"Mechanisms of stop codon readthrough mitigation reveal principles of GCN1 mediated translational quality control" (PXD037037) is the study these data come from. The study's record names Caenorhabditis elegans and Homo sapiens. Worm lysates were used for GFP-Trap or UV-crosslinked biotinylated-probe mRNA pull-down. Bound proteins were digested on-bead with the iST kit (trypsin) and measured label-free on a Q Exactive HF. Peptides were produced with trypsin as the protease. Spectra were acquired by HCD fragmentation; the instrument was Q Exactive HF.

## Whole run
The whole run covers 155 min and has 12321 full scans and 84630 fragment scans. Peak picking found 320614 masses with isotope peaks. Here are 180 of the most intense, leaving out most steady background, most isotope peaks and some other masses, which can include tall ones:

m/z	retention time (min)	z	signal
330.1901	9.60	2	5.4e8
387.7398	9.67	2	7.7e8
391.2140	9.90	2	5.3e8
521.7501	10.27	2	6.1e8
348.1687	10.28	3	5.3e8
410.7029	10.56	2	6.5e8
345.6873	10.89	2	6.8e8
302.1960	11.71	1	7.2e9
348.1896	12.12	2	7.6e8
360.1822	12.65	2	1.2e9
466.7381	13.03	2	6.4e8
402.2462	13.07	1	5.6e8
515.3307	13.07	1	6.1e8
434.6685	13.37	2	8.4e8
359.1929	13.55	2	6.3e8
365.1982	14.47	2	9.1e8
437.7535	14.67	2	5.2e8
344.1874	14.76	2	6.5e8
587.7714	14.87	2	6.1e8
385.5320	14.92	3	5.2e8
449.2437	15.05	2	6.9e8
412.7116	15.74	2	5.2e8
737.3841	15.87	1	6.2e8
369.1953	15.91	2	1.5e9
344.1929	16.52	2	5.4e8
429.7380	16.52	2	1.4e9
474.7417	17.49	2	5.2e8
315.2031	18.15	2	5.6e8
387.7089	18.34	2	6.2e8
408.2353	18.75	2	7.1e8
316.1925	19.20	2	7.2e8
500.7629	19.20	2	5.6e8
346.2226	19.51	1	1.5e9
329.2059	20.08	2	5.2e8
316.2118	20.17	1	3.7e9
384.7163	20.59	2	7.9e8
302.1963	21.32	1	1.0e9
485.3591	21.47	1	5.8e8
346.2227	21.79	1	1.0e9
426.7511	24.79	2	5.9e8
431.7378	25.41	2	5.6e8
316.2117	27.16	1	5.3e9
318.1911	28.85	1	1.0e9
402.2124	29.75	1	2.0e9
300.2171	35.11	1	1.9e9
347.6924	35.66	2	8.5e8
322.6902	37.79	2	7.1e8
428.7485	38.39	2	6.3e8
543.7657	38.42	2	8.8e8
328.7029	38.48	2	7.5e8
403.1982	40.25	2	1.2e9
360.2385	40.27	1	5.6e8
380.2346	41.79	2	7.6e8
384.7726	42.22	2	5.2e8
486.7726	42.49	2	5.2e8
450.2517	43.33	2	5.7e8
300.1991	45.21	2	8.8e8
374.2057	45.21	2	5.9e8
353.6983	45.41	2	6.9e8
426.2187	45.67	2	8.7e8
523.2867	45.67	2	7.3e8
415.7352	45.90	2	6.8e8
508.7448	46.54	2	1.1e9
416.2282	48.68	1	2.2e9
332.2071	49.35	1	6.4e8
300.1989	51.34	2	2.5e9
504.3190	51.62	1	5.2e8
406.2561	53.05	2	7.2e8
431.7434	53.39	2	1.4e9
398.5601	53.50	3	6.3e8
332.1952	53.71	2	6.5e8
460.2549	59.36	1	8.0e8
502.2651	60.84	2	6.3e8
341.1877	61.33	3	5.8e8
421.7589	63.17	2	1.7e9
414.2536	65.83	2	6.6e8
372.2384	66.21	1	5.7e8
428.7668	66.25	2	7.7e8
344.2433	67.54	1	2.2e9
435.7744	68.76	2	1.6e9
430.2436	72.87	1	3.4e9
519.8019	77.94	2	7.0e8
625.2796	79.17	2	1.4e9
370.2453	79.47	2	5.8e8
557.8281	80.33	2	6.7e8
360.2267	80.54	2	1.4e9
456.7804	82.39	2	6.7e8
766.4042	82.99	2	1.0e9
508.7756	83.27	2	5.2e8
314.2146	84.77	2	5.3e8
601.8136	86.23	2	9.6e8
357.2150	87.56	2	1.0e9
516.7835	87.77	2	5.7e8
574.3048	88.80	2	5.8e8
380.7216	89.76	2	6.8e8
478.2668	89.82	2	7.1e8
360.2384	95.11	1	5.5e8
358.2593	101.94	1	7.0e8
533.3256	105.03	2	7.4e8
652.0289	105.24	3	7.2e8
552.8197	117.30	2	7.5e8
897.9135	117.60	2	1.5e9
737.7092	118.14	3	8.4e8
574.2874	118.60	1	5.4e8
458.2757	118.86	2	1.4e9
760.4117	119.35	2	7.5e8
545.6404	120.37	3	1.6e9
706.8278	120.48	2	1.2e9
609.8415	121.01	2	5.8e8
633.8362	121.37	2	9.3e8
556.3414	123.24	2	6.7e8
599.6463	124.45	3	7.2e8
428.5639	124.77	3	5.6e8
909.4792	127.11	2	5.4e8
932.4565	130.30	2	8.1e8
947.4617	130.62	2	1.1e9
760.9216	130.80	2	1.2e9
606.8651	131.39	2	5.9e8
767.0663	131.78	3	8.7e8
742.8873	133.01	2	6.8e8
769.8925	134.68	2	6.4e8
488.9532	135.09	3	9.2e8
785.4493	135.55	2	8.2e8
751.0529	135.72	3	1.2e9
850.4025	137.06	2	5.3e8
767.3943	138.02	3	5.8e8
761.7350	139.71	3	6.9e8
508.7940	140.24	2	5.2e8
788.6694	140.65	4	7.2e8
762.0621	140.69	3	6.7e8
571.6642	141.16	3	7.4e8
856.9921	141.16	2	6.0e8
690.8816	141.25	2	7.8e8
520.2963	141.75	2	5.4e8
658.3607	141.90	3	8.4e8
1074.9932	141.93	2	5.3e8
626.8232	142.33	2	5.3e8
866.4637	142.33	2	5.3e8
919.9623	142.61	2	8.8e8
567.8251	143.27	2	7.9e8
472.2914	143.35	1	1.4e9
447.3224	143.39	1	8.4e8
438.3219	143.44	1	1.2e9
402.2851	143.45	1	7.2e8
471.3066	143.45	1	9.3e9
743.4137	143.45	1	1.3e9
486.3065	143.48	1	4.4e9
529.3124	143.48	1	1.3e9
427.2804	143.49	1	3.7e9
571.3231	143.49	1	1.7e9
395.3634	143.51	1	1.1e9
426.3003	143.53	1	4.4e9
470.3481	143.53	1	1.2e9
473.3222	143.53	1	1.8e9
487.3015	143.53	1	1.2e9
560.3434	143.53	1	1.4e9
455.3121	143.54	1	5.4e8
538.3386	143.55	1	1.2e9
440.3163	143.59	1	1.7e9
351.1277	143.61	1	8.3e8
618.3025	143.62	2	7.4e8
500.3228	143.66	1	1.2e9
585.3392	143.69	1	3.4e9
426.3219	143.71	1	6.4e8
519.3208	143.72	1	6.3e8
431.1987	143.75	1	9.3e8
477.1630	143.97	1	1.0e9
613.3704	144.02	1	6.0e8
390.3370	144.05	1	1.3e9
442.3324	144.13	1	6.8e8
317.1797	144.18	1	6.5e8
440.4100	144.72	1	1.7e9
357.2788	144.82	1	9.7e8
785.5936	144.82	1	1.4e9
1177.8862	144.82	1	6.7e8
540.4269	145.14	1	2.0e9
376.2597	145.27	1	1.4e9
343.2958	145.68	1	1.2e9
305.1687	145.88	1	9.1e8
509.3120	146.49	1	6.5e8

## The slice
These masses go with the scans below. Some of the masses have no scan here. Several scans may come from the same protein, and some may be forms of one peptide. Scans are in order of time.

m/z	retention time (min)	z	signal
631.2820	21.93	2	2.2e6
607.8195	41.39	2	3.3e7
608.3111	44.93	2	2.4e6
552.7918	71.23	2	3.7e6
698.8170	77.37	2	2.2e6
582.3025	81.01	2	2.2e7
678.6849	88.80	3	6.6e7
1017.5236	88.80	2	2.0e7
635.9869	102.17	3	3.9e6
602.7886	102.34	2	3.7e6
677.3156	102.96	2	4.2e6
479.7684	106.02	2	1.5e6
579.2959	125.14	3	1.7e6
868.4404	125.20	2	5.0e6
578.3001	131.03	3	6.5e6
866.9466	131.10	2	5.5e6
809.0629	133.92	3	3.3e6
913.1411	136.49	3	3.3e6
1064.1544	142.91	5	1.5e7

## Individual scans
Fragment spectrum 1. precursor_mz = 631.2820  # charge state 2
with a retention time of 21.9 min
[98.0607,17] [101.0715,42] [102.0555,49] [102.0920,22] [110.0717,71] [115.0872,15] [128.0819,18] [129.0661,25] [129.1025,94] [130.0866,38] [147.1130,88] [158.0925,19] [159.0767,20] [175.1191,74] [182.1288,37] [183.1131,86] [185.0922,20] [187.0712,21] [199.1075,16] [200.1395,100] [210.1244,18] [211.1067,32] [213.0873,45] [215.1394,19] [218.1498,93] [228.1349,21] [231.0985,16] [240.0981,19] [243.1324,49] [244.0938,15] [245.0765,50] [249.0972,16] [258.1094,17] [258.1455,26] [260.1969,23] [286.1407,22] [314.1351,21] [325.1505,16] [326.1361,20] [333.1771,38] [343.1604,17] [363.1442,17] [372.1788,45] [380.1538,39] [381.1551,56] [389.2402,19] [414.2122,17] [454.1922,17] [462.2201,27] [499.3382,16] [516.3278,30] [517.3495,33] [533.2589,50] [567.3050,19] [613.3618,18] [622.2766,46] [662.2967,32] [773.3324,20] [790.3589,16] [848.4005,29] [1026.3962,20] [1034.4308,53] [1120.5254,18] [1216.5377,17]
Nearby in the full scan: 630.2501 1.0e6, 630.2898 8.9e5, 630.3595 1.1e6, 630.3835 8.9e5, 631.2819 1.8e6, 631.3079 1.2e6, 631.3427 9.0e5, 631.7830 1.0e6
Candidates, best first:
1. QVDEQEAEDAK (0.99)
Matched peaks: 147.1130 y1+, 218.1498 y2+, 333.1771 y3+, 462.2201 y4+, 533.2589 y5+, 662.2967 y6+, 790.3589 y7+, 1034.4308 y9+, 228.1349 b2+, 343.1604 b3+, 129.1025 y1-H2O+, 130.0866 y1-NH3+, 773.3324 y7-NH3+, 210.1244 b2-H2O+, 211.1067 b2-NH3+, 325.1505 b3-H2O+, 326.1361 b3-NH3+, 454.1922 b4-H2O+, 1026.3962 b9-H2O+, 101.0715 a1+, 200.1395 a2+, 622.2766 prec-H2O++, 102.0555 imm E

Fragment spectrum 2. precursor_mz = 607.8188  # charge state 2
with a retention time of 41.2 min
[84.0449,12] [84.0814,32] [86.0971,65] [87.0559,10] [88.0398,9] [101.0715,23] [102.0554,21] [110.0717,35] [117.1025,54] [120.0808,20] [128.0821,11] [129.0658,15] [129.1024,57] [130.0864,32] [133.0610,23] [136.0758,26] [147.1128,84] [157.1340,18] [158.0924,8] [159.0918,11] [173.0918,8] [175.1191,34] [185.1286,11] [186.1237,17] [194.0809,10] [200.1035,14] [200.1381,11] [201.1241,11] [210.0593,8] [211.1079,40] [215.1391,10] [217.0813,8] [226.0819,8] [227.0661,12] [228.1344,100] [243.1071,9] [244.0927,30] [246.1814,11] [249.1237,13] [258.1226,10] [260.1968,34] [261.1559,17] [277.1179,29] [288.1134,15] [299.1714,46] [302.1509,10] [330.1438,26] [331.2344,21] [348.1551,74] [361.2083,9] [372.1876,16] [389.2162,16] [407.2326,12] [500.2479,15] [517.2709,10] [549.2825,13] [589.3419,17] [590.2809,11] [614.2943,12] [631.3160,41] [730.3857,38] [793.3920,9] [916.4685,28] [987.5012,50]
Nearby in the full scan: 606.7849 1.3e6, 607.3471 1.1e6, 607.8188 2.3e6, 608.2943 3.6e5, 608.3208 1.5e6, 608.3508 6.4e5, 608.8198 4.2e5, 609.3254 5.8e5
Candidates, best first:
1. VQAWVNQQGGK (0.99)
Matched peaks: 147.1128 y1+, 261.1559 y3+, 389.2162 y4+, 517.2709 y5+, 631.3160 y6+, 730.3857 y7+, 916.4685 y8+, 987.5012 y9+, 228.1344 b2+, 299.1714 b3+, 129.1024 y1-H2O+, 130.0864 y1-NH3+, 186.1237 y2-H2O+, 372.1876 y4-NH3+, 500.2479 y5-NH3+, 614.2943 y6-NH3+, 211.1079 b2-NH3+, 200.1381 a2+, 243.1071 QGG internal, 84.0449 imm Q-NH3, 84.0814 imm K-NH3, 87.0559 imm N, 101.0715 imm Q, 159.0918 imm W

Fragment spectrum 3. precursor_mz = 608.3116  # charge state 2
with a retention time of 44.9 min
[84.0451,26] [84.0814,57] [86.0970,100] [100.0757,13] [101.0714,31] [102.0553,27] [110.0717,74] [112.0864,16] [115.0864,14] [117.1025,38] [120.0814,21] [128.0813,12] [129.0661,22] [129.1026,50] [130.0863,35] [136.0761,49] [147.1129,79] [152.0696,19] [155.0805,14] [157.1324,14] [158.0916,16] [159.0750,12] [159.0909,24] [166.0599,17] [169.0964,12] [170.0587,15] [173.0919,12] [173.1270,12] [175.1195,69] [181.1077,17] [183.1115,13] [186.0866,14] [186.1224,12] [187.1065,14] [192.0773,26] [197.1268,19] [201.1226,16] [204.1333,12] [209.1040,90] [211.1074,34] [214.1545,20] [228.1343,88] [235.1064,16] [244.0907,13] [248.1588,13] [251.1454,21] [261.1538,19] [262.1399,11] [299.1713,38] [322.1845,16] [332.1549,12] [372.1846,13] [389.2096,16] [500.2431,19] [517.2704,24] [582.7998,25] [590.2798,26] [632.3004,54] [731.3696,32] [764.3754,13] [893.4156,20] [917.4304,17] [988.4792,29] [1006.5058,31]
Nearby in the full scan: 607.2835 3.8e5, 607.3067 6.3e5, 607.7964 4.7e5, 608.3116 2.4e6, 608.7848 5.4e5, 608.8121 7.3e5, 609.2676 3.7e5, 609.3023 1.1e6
Compared with scan 2, the neutral mass is about 0.99 Da heavier. Recurring here: that scan's b2+, b3+, y1+, y3+, y4+ and y5+. Moved by the same mass: that scan's y6+ to 632.3004, y7+ to 731.3696, y9+ to 988.4792.
Candidates, best first:
1. VQAWVN(+0.98)QQGGK (0.98)
Matched peaks: 147.1129 y1+, 204.1333 y2+, 261.1538 y3+, 389.2096 y4+, 517.2704 y5+, 632.3004 y6+, 731.3696 y7+, 917.4304 y8+, 988.4792 y9+, 228.1343 b2+, 299.1713 b3+, 129.1026 y1-H2O+, 130.0863 y1-NH3+, 186.1224 y2-H2O+, 187.1065 y2-NH3+, 372.1846 y4-NH3+, 500.2431 y5-NH3+, 211.1074 b2-NH3+, 84.0451 imm Q-NH3, 84.0814 imm K-NH3, 101.0714 imm Q, 159.0909 imm W

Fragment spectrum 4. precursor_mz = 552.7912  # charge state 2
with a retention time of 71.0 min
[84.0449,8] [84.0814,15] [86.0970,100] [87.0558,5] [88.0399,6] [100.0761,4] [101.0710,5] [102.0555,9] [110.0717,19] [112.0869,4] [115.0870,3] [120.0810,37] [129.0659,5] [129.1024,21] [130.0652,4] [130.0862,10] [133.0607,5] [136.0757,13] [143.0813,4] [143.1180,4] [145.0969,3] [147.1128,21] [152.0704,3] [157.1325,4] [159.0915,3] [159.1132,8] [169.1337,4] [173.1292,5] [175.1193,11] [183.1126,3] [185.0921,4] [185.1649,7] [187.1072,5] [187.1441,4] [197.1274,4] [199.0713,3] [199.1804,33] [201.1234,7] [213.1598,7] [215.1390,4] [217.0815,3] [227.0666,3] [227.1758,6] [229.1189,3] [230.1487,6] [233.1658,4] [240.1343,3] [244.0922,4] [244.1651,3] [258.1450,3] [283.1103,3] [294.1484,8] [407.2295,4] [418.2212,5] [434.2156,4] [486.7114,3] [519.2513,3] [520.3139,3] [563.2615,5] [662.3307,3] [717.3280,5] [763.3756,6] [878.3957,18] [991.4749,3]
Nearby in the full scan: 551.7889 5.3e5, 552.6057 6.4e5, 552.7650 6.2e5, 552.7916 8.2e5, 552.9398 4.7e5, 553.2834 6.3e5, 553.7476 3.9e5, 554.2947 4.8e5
Candidates, best first:
1. IIDTVEMAGR (0.99)
Matched peaks: 175.1193 y1+, 434.2156 y4+, 563.2615 y5+, 662.3307 y6+, 763.3756 y7+, 878.3957 y8+, 991.4749 y9+, 227.1758 b2+, 199.1804 a2+, 84.0449 imm E-H2O, 86.0970 imm L/I, 88.0399 imm D, 102.0555 imm E, 112.0869 imm R-NH3

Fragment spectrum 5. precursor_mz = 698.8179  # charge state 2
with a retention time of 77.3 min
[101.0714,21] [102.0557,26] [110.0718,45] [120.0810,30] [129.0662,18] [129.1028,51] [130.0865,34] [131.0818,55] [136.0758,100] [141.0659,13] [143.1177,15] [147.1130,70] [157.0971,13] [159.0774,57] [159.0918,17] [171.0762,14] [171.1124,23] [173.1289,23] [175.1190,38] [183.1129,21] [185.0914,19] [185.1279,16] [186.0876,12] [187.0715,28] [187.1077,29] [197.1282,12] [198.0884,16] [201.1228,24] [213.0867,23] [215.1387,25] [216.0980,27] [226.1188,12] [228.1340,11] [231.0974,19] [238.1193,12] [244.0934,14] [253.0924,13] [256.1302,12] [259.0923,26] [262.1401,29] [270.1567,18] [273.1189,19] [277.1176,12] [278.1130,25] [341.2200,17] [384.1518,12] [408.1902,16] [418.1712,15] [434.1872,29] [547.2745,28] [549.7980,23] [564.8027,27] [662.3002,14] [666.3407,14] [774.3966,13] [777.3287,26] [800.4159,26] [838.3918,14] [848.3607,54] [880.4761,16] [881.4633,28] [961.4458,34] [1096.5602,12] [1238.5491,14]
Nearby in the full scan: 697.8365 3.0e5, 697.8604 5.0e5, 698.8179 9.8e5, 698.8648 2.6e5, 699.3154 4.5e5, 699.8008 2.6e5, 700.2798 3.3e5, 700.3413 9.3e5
Candidates, best first:
1. SAGGYLADDLGDDK (0.99)
Matched peaks: 147.1130 y1+, 262.1401 y2+, 434.1872 y4+, 547.2745 y5+, 662.3002 y6+, 777.3287 y7+, 848.3607 y8+, 961.4458 y9+, 1238.5491 y12+, 159.0774 b2+, 216.0980 b3+, 273.1189 b4+, 129.1028 y1-H2O+, 130.0865 y1-NH3+, 141.0659 b2-H2O+, 198.0884 b3-H2O+, 418.1712 b5-H2O+, 131.0818 a2+, 101.0714 AG-CO internal, 129.0662 AG internal, 143.1177 LG-CO internal, 171.1124 LG internal, 185.1279 LA internal, 186.0876 AGG internal, 187.0715 AD internal, 278.1130 GGY internal, 136.0758 imm Y

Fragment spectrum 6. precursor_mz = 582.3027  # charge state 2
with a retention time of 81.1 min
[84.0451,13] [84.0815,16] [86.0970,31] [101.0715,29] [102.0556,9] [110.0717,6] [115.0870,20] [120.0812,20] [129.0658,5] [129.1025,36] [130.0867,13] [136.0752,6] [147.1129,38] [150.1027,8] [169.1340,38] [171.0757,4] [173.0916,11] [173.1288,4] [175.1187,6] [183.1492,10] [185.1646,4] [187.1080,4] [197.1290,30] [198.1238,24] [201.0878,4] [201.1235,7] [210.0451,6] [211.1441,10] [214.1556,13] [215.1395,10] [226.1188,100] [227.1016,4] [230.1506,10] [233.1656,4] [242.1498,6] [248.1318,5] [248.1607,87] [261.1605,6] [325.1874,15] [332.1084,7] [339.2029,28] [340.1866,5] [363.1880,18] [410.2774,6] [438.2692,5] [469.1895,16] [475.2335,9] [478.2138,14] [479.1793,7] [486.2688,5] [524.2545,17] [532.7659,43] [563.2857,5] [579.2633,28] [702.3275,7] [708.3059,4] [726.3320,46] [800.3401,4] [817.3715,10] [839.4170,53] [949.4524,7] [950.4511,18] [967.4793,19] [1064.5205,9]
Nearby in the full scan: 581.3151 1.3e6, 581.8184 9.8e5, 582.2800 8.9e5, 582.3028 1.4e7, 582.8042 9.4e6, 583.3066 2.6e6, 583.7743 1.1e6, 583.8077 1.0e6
Candidates, best first:
1. VPQIFTDDTK (0.99)
Matched peaks: 147.1129 y1+, 248.1607 y2+, 363.1880 y3+, 478.2138 y4+, 579.2633 y5+, 726.3320 y6+, 839.4170 y7+, 967.4793 y8+, 1064.5205 y9+, 532.7659 y9++, 197.1290 b2+, 325.1874 b3+, 438.2692 b4+, 129.1025 y1-H2O+, 130.0867 y1-NH3+, 230.1506 y2-H2O+, 950.4511 y8-NH3+, 475.2335 y8-H2O++, 524.2545 y9-NH3++, 169.1340 a2+, 410.2774 a4+, 198.1238 PQ-CO internal, 214.1556 QI-CO internal, 226.1188 PQ internal, 233.1656 IF-CO internal, 242.1498 QI internal, 261.1605 IF internal, 332.1084 TDD internal, 339.2029 PQI internal, 479.1793 FTDD internal, 486.2688 PQIF internal, 84.0451 imm Q-NH3, 84.0815 imm K-NH3, 86.0970 imm L/I, 101.0715 imm Q, 120.0812 imm F

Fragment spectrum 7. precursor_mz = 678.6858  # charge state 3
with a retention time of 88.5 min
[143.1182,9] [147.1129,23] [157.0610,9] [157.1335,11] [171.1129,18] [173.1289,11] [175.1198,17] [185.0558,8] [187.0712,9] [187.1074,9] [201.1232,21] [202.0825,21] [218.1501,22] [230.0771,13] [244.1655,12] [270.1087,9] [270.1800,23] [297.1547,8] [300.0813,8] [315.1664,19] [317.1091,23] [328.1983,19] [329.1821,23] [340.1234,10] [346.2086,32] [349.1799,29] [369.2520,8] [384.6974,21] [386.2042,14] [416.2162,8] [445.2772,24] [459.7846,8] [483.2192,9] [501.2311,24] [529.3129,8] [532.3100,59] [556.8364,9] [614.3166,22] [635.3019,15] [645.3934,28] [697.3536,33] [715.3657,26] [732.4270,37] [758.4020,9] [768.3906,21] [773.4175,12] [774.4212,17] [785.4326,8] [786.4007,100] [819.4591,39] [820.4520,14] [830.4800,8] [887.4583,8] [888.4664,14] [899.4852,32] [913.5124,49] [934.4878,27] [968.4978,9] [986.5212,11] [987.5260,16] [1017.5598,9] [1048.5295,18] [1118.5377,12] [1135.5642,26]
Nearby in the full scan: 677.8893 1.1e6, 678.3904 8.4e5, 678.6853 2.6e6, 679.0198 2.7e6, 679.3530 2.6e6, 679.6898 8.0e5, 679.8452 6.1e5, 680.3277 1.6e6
Candidates, best first:
1. KADADLTAISNDSSLSVQAK (0.99)
Matched peaks: 147.1129 y1+, 218.1501 y2+, 346.2086 y3+, 445.2772 y4+, 532.3100 y5+, 645.3934 y6+, 732.4270 y7+, 819.4591 y8+, 934.4878 y9+, 1048.5295 y10+, 1135.5642 y11+, 315.1664 b3+, 386.2042 b4+, 501.2311 b5+, 614.3166 b6+, 715.3657 b7+, 786.4007 b8+, 899.4852 b9+, 986.5212 b10+, 201.1232 y2-NH3+, 328.1983 y3-H2O+, 329.1821 y3-NH3+, 1118.5377 y11-NH3+, 758.4020 y15-H2O++, 297.1547 b3-H2O+, 483.2192 b5-H2O+, 697.3536 b7-H2O+, 349.1799 b7-H2O++, 768.3906 b8-H2O+, 384.6974 b8-H2O++, 968.4978 b10-H2O+, 187.0712 AD internal, 187.1074 SV internal, 202.0825 SN internal, 230.0771 ND internal, 317.1091 SND internal

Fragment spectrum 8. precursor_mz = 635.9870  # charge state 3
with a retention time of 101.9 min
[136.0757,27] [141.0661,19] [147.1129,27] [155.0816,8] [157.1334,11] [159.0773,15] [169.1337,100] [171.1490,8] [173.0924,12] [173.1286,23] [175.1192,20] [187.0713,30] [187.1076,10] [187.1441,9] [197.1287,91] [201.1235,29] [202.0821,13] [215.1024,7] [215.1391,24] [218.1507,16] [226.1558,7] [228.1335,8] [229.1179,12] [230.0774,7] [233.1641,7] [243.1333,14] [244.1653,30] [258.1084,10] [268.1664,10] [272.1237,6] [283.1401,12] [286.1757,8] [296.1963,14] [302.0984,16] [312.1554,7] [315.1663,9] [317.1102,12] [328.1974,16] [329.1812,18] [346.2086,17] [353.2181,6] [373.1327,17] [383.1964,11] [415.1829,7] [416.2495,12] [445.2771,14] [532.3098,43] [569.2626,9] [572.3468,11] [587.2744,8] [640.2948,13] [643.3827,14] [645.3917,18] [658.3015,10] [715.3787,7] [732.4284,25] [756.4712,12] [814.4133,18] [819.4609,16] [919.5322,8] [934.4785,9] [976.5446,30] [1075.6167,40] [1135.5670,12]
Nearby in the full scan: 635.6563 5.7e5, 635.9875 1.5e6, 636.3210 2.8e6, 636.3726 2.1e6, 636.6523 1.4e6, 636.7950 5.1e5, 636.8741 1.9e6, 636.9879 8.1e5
Relative to scan 7, the neutral mass is about 128.10 Da lighter. The peaks in common include that scan's y3+, y4+, y5+, y6+, y7+, y8+, y9+ and y11+. Shifted by that mass: that scan's b3+ to 187.0713 (b2+ here), b4+ to 258.1084 (b3+ here), b5+ to 373.1327 (b4+ here), b7+ to 587.2744 (b6+ here), b8+ to 658.3015 (b7+ here).
Candidates, best first:
1. ADADLTAISNDSSLSVQAK (0.99)
Matched peaks: 147.1129 y1+, 218.1507 y2+, 346.2086 y3+, 445.2771 y4+, 532.3098 y5+, 645.3917 y6+, 732.4284 y7+, 819.4609 y8+, 934.4785 y9+, 1135.5670 y11+, 187.0713 b2+, 258.1084 b3+, 373.1327 b4+, 587.2744 b6+, 658.3015 b7+, 201.1235 y2-NH3+, 328.1974 y3-H2O+, 329.1812 y3-NH3+, 569.2626 b6-H2O+, 640.2948 b7-H2O+, 159.0773 a2+, 268.1664 LTA-H2O internal, 286.1757 LTA internal, 302.0984 DAD internal, 315.1663 ISN internal, 317.1102 SND internal, 415.1829 DADL internal

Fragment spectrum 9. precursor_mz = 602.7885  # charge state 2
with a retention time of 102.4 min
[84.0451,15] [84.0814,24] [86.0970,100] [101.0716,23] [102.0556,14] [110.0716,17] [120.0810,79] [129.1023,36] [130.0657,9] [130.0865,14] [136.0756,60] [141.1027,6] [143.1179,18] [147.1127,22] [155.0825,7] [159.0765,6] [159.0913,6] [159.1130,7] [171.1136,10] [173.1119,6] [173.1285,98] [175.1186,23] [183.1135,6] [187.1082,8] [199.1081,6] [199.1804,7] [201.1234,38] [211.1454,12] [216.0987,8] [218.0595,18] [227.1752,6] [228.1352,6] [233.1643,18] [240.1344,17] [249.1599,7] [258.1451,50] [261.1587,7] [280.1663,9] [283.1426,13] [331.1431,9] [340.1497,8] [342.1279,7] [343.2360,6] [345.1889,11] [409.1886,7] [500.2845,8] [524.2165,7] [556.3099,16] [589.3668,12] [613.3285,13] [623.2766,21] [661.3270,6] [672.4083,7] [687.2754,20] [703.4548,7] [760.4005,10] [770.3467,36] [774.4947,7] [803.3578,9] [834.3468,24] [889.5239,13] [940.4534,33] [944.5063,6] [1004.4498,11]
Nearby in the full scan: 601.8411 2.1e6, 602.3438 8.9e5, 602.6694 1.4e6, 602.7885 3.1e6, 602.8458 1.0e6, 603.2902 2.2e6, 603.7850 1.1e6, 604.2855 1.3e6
Candidates, best first:
1. SLGLFYDM(+15.99)SR (0.99)
Matched peaks: 175.1186 y1+, 409.1886 y3+, 524.2165 y4+, 687.2754 y5+, 834.3468 y6+, 1004.4498 y8+, 201.1234 b2+, 258.1451 b3+, 345.1889 y3-CH4SO+, 623.2766 y5-CH4SO+, 770.3467 y6-CH4SO+, 940.4534 y8-CH4SO+, 183.1135 b2-H2O+, 240.1344 b3-H2O+, 500.2845 b5-H2O+, 173.1285 a2+, 143.1179 LG-CO internal, 171.1136 LG internal, 233.1643 LF-CO internal, 261.1587 LF internal, 86.0970 imm L/I, 120.0810 imm F, 136.0756 imm Y

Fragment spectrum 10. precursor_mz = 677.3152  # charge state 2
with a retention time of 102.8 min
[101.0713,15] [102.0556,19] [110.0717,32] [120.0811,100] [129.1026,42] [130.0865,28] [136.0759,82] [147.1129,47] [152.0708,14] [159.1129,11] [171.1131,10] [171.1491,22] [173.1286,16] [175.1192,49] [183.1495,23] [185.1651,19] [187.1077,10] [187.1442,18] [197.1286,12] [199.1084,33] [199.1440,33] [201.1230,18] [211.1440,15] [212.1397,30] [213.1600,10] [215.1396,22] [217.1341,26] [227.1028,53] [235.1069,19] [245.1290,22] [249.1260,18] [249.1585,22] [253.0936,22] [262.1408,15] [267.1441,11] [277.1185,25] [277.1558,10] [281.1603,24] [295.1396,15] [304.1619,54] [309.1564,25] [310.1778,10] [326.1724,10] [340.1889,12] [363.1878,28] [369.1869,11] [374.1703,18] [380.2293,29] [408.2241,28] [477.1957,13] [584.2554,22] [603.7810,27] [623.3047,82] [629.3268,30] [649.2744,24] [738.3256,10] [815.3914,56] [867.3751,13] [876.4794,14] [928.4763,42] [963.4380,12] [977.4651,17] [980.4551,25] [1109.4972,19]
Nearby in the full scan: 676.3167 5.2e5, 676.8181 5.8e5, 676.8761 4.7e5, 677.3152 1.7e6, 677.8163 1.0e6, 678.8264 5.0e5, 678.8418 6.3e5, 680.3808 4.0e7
Candidates, best first:
1. FPELEDPYTDK (0.99)
Matched peaks: 147.1129 y1+, 262.1408 y2+, 363.1878 y3+, 623.3047 y5+, 738.3256 y6+, 867.3751 y7+, 980.4551 y8+, 1109.4972 y9+, 603.7810 y10++, 245.1290 b2+, 374.1703 b3+, 129.1026 y1-H2O+, 130.0865 y1-NH3+, 963.4380 y8-NH3+, 217.1341 a2+, 340.1889 PEL internal, 477.1957 DPYT internal, 584.2554 PELED internal, 102.0556 imm E, 120.0811 imm F, 136.0759 imm Y

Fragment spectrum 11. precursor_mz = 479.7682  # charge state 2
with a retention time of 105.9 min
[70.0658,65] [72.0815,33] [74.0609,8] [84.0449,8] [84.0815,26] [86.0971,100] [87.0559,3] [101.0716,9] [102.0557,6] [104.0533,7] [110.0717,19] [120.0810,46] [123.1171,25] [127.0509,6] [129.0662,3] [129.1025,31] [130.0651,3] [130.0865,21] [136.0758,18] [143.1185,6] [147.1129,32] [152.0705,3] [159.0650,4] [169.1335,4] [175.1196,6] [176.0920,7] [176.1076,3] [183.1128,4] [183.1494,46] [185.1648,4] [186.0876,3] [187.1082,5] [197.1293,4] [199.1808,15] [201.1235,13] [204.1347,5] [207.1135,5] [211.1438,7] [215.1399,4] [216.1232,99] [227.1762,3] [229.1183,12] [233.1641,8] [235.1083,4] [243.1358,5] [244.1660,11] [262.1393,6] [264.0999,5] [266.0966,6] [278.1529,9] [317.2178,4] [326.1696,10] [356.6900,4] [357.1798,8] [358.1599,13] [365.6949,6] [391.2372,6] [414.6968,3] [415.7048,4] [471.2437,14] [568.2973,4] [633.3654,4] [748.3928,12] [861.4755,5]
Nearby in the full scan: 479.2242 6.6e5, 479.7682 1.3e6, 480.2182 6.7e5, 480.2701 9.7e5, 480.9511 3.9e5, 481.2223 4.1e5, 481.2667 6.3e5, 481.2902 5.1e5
Candidates, best first:
1. PIDIELMK (0.99)
Matched peaks: 147.1129 y1+, 278.1529 y2+, 391.2372 y3+, 633.3654 y5+, 748.3928 y6+, 861.4755 y7+, 211.1438 b2+, 326.1696 b3+, 568.2973 b5+, 129.1025 y1-H2O+, 130.0865 y1-NH3+, 365.6949 y6-H2O++, 183.1494 a2+, 358.1599 DIE internal, 471.2437 IDIE internal, 70.0658 imm P, 84.0449 imm E-H2O, 84.0815 imm K-NH3, 86.0971 imm L/I, 102.0557 imm E, 104.0533 imm M

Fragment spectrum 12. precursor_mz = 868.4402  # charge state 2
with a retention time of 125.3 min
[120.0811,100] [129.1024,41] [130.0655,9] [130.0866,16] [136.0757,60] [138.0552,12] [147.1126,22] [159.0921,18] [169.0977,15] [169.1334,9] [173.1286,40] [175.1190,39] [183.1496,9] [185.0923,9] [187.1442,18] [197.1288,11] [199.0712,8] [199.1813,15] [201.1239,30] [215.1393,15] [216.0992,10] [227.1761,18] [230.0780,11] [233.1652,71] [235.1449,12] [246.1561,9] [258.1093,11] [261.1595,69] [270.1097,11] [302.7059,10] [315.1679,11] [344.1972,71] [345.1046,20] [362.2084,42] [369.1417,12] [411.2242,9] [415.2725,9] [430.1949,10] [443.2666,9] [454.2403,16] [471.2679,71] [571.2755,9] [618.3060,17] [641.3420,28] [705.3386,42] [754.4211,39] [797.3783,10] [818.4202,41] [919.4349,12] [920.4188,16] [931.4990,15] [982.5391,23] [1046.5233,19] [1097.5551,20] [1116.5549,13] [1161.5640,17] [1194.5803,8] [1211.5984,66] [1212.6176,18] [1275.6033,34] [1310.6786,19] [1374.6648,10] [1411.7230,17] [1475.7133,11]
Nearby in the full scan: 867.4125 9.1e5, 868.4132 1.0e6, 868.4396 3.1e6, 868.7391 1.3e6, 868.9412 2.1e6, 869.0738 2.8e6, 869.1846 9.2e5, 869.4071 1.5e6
Candidates, best first:
1. FLTVNDDILSM(+15.99)PQAR (0.99)
Matched peaks: 175.1190 y1+, 246.1561 y2+, 471.2679 y4+, 618.3060 y5+, 705.3386 y6+, 818.4202 y7+, 931.4990 y8+, 1046.5233 y9+, 1161.5640 y10+, 1275.6033 y11+, 1374.6648 y12+, 1475.7133 y13+, 261.1595 b2+, 362.2084 b3+, 454.2403 y4-NH3+, 754.4211 y7-CH4SO+, 982.5391 y9-CH4SO+, 1097.5551 y10-CH4SO+, 1211.5984 y11-CH4SO+, 1310.6786 y12-CH4SO+, 1411.7230 y13-CH4SO+, 344.1972 b3-H2O+, 443.2666 b4-H2O+, 233.1652 a2+, 173.1286 TV-CO internal, 187.1442 LT-CO internal, 197.1288 LT-H2O internal, 199.1813 IL-CO internal, 201.1239 TV internal, 215.1393 LT internal, 227.1761 IL internal, 230.0780 ND internal, 315.1679 TVN internal, 345.1046 NDD internal, 430.1949 TVND internal, 120.0811 imm F

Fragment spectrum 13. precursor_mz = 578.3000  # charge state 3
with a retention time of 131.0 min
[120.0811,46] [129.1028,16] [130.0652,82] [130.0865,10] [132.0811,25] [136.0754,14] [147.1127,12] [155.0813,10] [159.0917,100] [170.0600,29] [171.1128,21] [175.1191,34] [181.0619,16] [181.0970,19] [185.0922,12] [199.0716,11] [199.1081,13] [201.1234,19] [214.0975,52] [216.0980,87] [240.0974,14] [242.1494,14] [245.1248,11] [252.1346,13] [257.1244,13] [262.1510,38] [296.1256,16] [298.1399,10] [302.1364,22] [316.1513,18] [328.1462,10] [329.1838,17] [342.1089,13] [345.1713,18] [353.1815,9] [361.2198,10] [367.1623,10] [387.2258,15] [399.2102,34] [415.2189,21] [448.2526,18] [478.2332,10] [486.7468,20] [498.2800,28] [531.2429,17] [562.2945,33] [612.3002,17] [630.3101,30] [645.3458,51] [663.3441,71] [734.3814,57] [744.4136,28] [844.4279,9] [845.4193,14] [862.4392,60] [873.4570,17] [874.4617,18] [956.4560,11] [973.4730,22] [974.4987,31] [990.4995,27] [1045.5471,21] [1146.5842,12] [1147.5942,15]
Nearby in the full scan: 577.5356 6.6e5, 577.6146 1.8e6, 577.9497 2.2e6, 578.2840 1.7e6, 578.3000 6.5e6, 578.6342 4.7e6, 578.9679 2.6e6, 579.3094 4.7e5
Candidates, best first:
1. SQLSDVIQQATNSVSR (0.99)
Matched peaks: 175.1191 y1+, 262.1510 y2+, 361.2198 y3+, 448.2526 y4+, 562.2945 y5+, 663.3441 y6+, 734.3814 y7+, 862.4392 y8+, 990.4995 y9+, 216.0980 b2+, 329.1838 b3+, 531.2429 b5+, 630.3101 b6+, 245.1248 y2-NH3+, 844.4279 y8-H2O+, 845.4193 y8-NH3+, 973.4730 y9-NH3+, 486.7468 y9-H2O++, 199.0716 b2-NH3+, 612.3002 b6-H2O+, 298.1399 LSD-H2O internal, 302.1364 SDV internal, 316.1513 LSD internal, 415.2189 LSDV internal
Probable second peptide in the scan: WWDPTATEVFVHSR/3 at m/z 577.62, with 399.2102 y3+, 498.2800 y4+, 645.3458 y5+, 744.4136 y6+, 873.4570 y7+, 1045.5471 y9+

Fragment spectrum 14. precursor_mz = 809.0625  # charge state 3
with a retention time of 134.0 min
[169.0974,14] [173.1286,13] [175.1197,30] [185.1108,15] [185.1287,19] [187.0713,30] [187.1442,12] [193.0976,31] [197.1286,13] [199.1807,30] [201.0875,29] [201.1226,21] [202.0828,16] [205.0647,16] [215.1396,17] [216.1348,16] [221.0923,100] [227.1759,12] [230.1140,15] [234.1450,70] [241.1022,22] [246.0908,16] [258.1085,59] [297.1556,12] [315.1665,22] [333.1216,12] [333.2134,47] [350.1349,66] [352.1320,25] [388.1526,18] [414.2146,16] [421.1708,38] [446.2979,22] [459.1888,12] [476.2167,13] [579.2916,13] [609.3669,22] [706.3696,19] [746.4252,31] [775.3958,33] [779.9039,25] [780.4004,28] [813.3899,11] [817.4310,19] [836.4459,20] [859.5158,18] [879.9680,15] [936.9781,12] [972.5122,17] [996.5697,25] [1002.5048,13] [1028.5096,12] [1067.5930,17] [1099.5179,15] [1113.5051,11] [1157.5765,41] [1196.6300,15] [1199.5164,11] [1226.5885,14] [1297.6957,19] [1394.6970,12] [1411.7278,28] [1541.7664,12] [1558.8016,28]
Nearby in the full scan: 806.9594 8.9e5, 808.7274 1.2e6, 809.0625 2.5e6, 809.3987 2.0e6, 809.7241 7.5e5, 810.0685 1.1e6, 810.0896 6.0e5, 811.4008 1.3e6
Candidates, best first:
1. YGEAMNSLFNTEAHLHYIVSK picked at isotope +1 (0.99)
Matched peaks: 234.1450 y2+, 333.2134 y3+, 446.2979 y4+, 609.3669 y5+, 746.4252 y6+, 859.5158 y7+, 996.5697 y8+, 1067.5930 y9+, 1196.6300 y10+, 1297.6957 y11+, 1411.7278 y12+, 706.3696 y12++, 1558.8016 y13+, 779.9039 y13++, 836.4459 y14++, 879.9680 y15++, 936.9781 y16++, 1002.5048 y17++, 221.0923 b2+, 350.1349 b3+, 421.1708 b4+, 216.1348 y2-H2O+, 215.1396 y4-NH3++, 1394.6970 y12-NH3+, 1541.7664 y13-NH3+, 193.0976 a2+, 173.1286 SL-CO internal, 187.0713 GE internal, 201.0875 EA internal, 201.1226 SL internal, 202.0828 NS internal, 246.0908 MN internal, 258.1085 GEA internal, 297.1556 NSL-H2O internal, 315.1665 NSL internal, 333.1216 MNS internal, 414.2146 LHY internal, 780.4004 y13++ 13C

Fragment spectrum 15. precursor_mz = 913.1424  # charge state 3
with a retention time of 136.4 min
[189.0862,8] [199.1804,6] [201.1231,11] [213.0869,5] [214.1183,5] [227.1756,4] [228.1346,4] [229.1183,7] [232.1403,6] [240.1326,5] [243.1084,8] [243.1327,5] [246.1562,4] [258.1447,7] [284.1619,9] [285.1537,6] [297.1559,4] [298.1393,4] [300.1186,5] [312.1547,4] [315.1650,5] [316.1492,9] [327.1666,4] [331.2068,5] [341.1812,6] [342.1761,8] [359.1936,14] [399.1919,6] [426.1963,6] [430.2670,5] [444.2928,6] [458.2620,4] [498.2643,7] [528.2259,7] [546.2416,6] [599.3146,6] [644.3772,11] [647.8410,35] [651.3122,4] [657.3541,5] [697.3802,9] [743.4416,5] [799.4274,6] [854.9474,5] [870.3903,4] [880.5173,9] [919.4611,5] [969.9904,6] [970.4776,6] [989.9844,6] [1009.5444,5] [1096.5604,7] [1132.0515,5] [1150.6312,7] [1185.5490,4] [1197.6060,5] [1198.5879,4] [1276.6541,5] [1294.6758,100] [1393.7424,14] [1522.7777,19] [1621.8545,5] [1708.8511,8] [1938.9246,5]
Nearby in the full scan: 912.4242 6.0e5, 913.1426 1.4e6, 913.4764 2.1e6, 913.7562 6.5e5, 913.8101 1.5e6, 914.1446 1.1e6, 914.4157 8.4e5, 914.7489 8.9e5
Candidates, best first:
1. TSIGVQNVTESVEVPTSEHVAEIVGR (0.99)
Matched peaks: 232.1403 y2+, 331.2068 y3+, 444.2928 y4+, 644.3772 y6+, 743.4416 y7+, 1009.5444 y9+, 1096.5604 y10+, 1197.6060 y11+, 599.3146 y11++, 1294.6758 y12+, 647.8410 y12++, 1393.7424 y13+, 697.3802 y13++, 1522.7777 y14+, 1621.8545 y15+, 854.9474 y16++, 919.4611 y17++, 969.9904 y18++, 189.0862 b2+, 359.1936 b4+, 458.2620 b5+, 799.4274 b8+, 1276.6541 y12-H2O+, 1132.0515 y21-NH3++, 284.1619 b3-H2O+, 341.1812 b4-H2O+, 1198.5879 b12-NH3+, 430.2670 a5+, 201.1231 SI internal, 214.1183 NV internal, 228.1346 VQ internal, 229.1183 VE internal, 240.1326 SIG-H2O internal, 243.1084 QN internal, 243.1327 EI internal, 258.1447 SIG internal, 285.1537 GVQ internal, 297.1559 NVT-H2O internal, 298.1393 ESV-H2O internal, 315.1650 NVT internal, 316.1492 ESV internal, 342.1761 VQN internal, 651.3122 PTSEHV internal

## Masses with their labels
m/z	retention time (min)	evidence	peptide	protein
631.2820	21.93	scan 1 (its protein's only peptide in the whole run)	QVDEQEAEDAK	yju-2 (rests on one peptide)
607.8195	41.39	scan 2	VQAWVNQQGGK	srlf-1
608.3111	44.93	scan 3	VQAWVN(+0.98)QQGGK	srlf-1
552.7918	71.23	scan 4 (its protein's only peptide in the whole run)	IIDTVEMAGR	ugt-45 (rests on one peptide)
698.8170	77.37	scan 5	SAGGYLADDLGDDK	hrg-11.2
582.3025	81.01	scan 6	VPQIFTDDTK	hrg-11.2
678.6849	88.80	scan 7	KADADLTAISNDSSLSVQAK	srlf-1
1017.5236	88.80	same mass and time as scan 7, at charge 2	KADADLTAISNDSSLSVQAK	srlf-1
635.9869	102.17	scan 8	ADADLTAISNDSSLSVQAK	srlf-1
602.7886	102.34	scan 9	SLGLFYDM(+15.99)SR	hrg-11.2
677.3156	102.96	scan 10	FPELEDPYTDK	unc-59
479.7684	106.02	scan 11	PIDIELMK	unc-59
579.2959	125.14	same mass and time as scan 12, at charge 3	FLTVNDDILSM(+15.99)PQAR	hrg-11.2
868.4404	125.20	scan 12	FLTVNDDILSM(+15.99)PQAR	hrg-11.2
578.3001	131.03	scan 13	SQLSDVIQQATNSVSR	hrg-11.2
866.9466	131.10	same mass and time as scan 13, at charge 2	SQLSDVIQQATNSVSR	hrg-11.2
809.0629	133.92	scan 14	YGEAMNSLFNTEAHLHYIVSK picked at isotope +1	hrg-11.2
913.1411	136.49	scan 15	TSIGVQNVTESVEVPTSEHVAEIVGR	mex-3
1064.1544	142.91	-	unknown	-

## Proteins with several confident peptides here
- Scans 2, 3, 7 and 8: 3 peptides of SXP/RAL-2 family protein Ani s 5-like cation-binding domain-containing protein (srlf-1, Q17698). These scans cover residues 61-71 and 107-126 of its 151 residues.
- Scans 5, 6, 9, 12, 13 and 14: 6 peptides of C-type LECtin (hrg-11.2, Q19853). These scans cover residues 432-447, 1034-1043, 1195-1209, 1214-1227, 1541-1550 and 1670-1690 of its 2229 residues.
- Scans 10 and 11: 2 peptides of Septin (unc-59, Q9U334). These scans cover residues 174-181 and 225-235 of its 459 residues.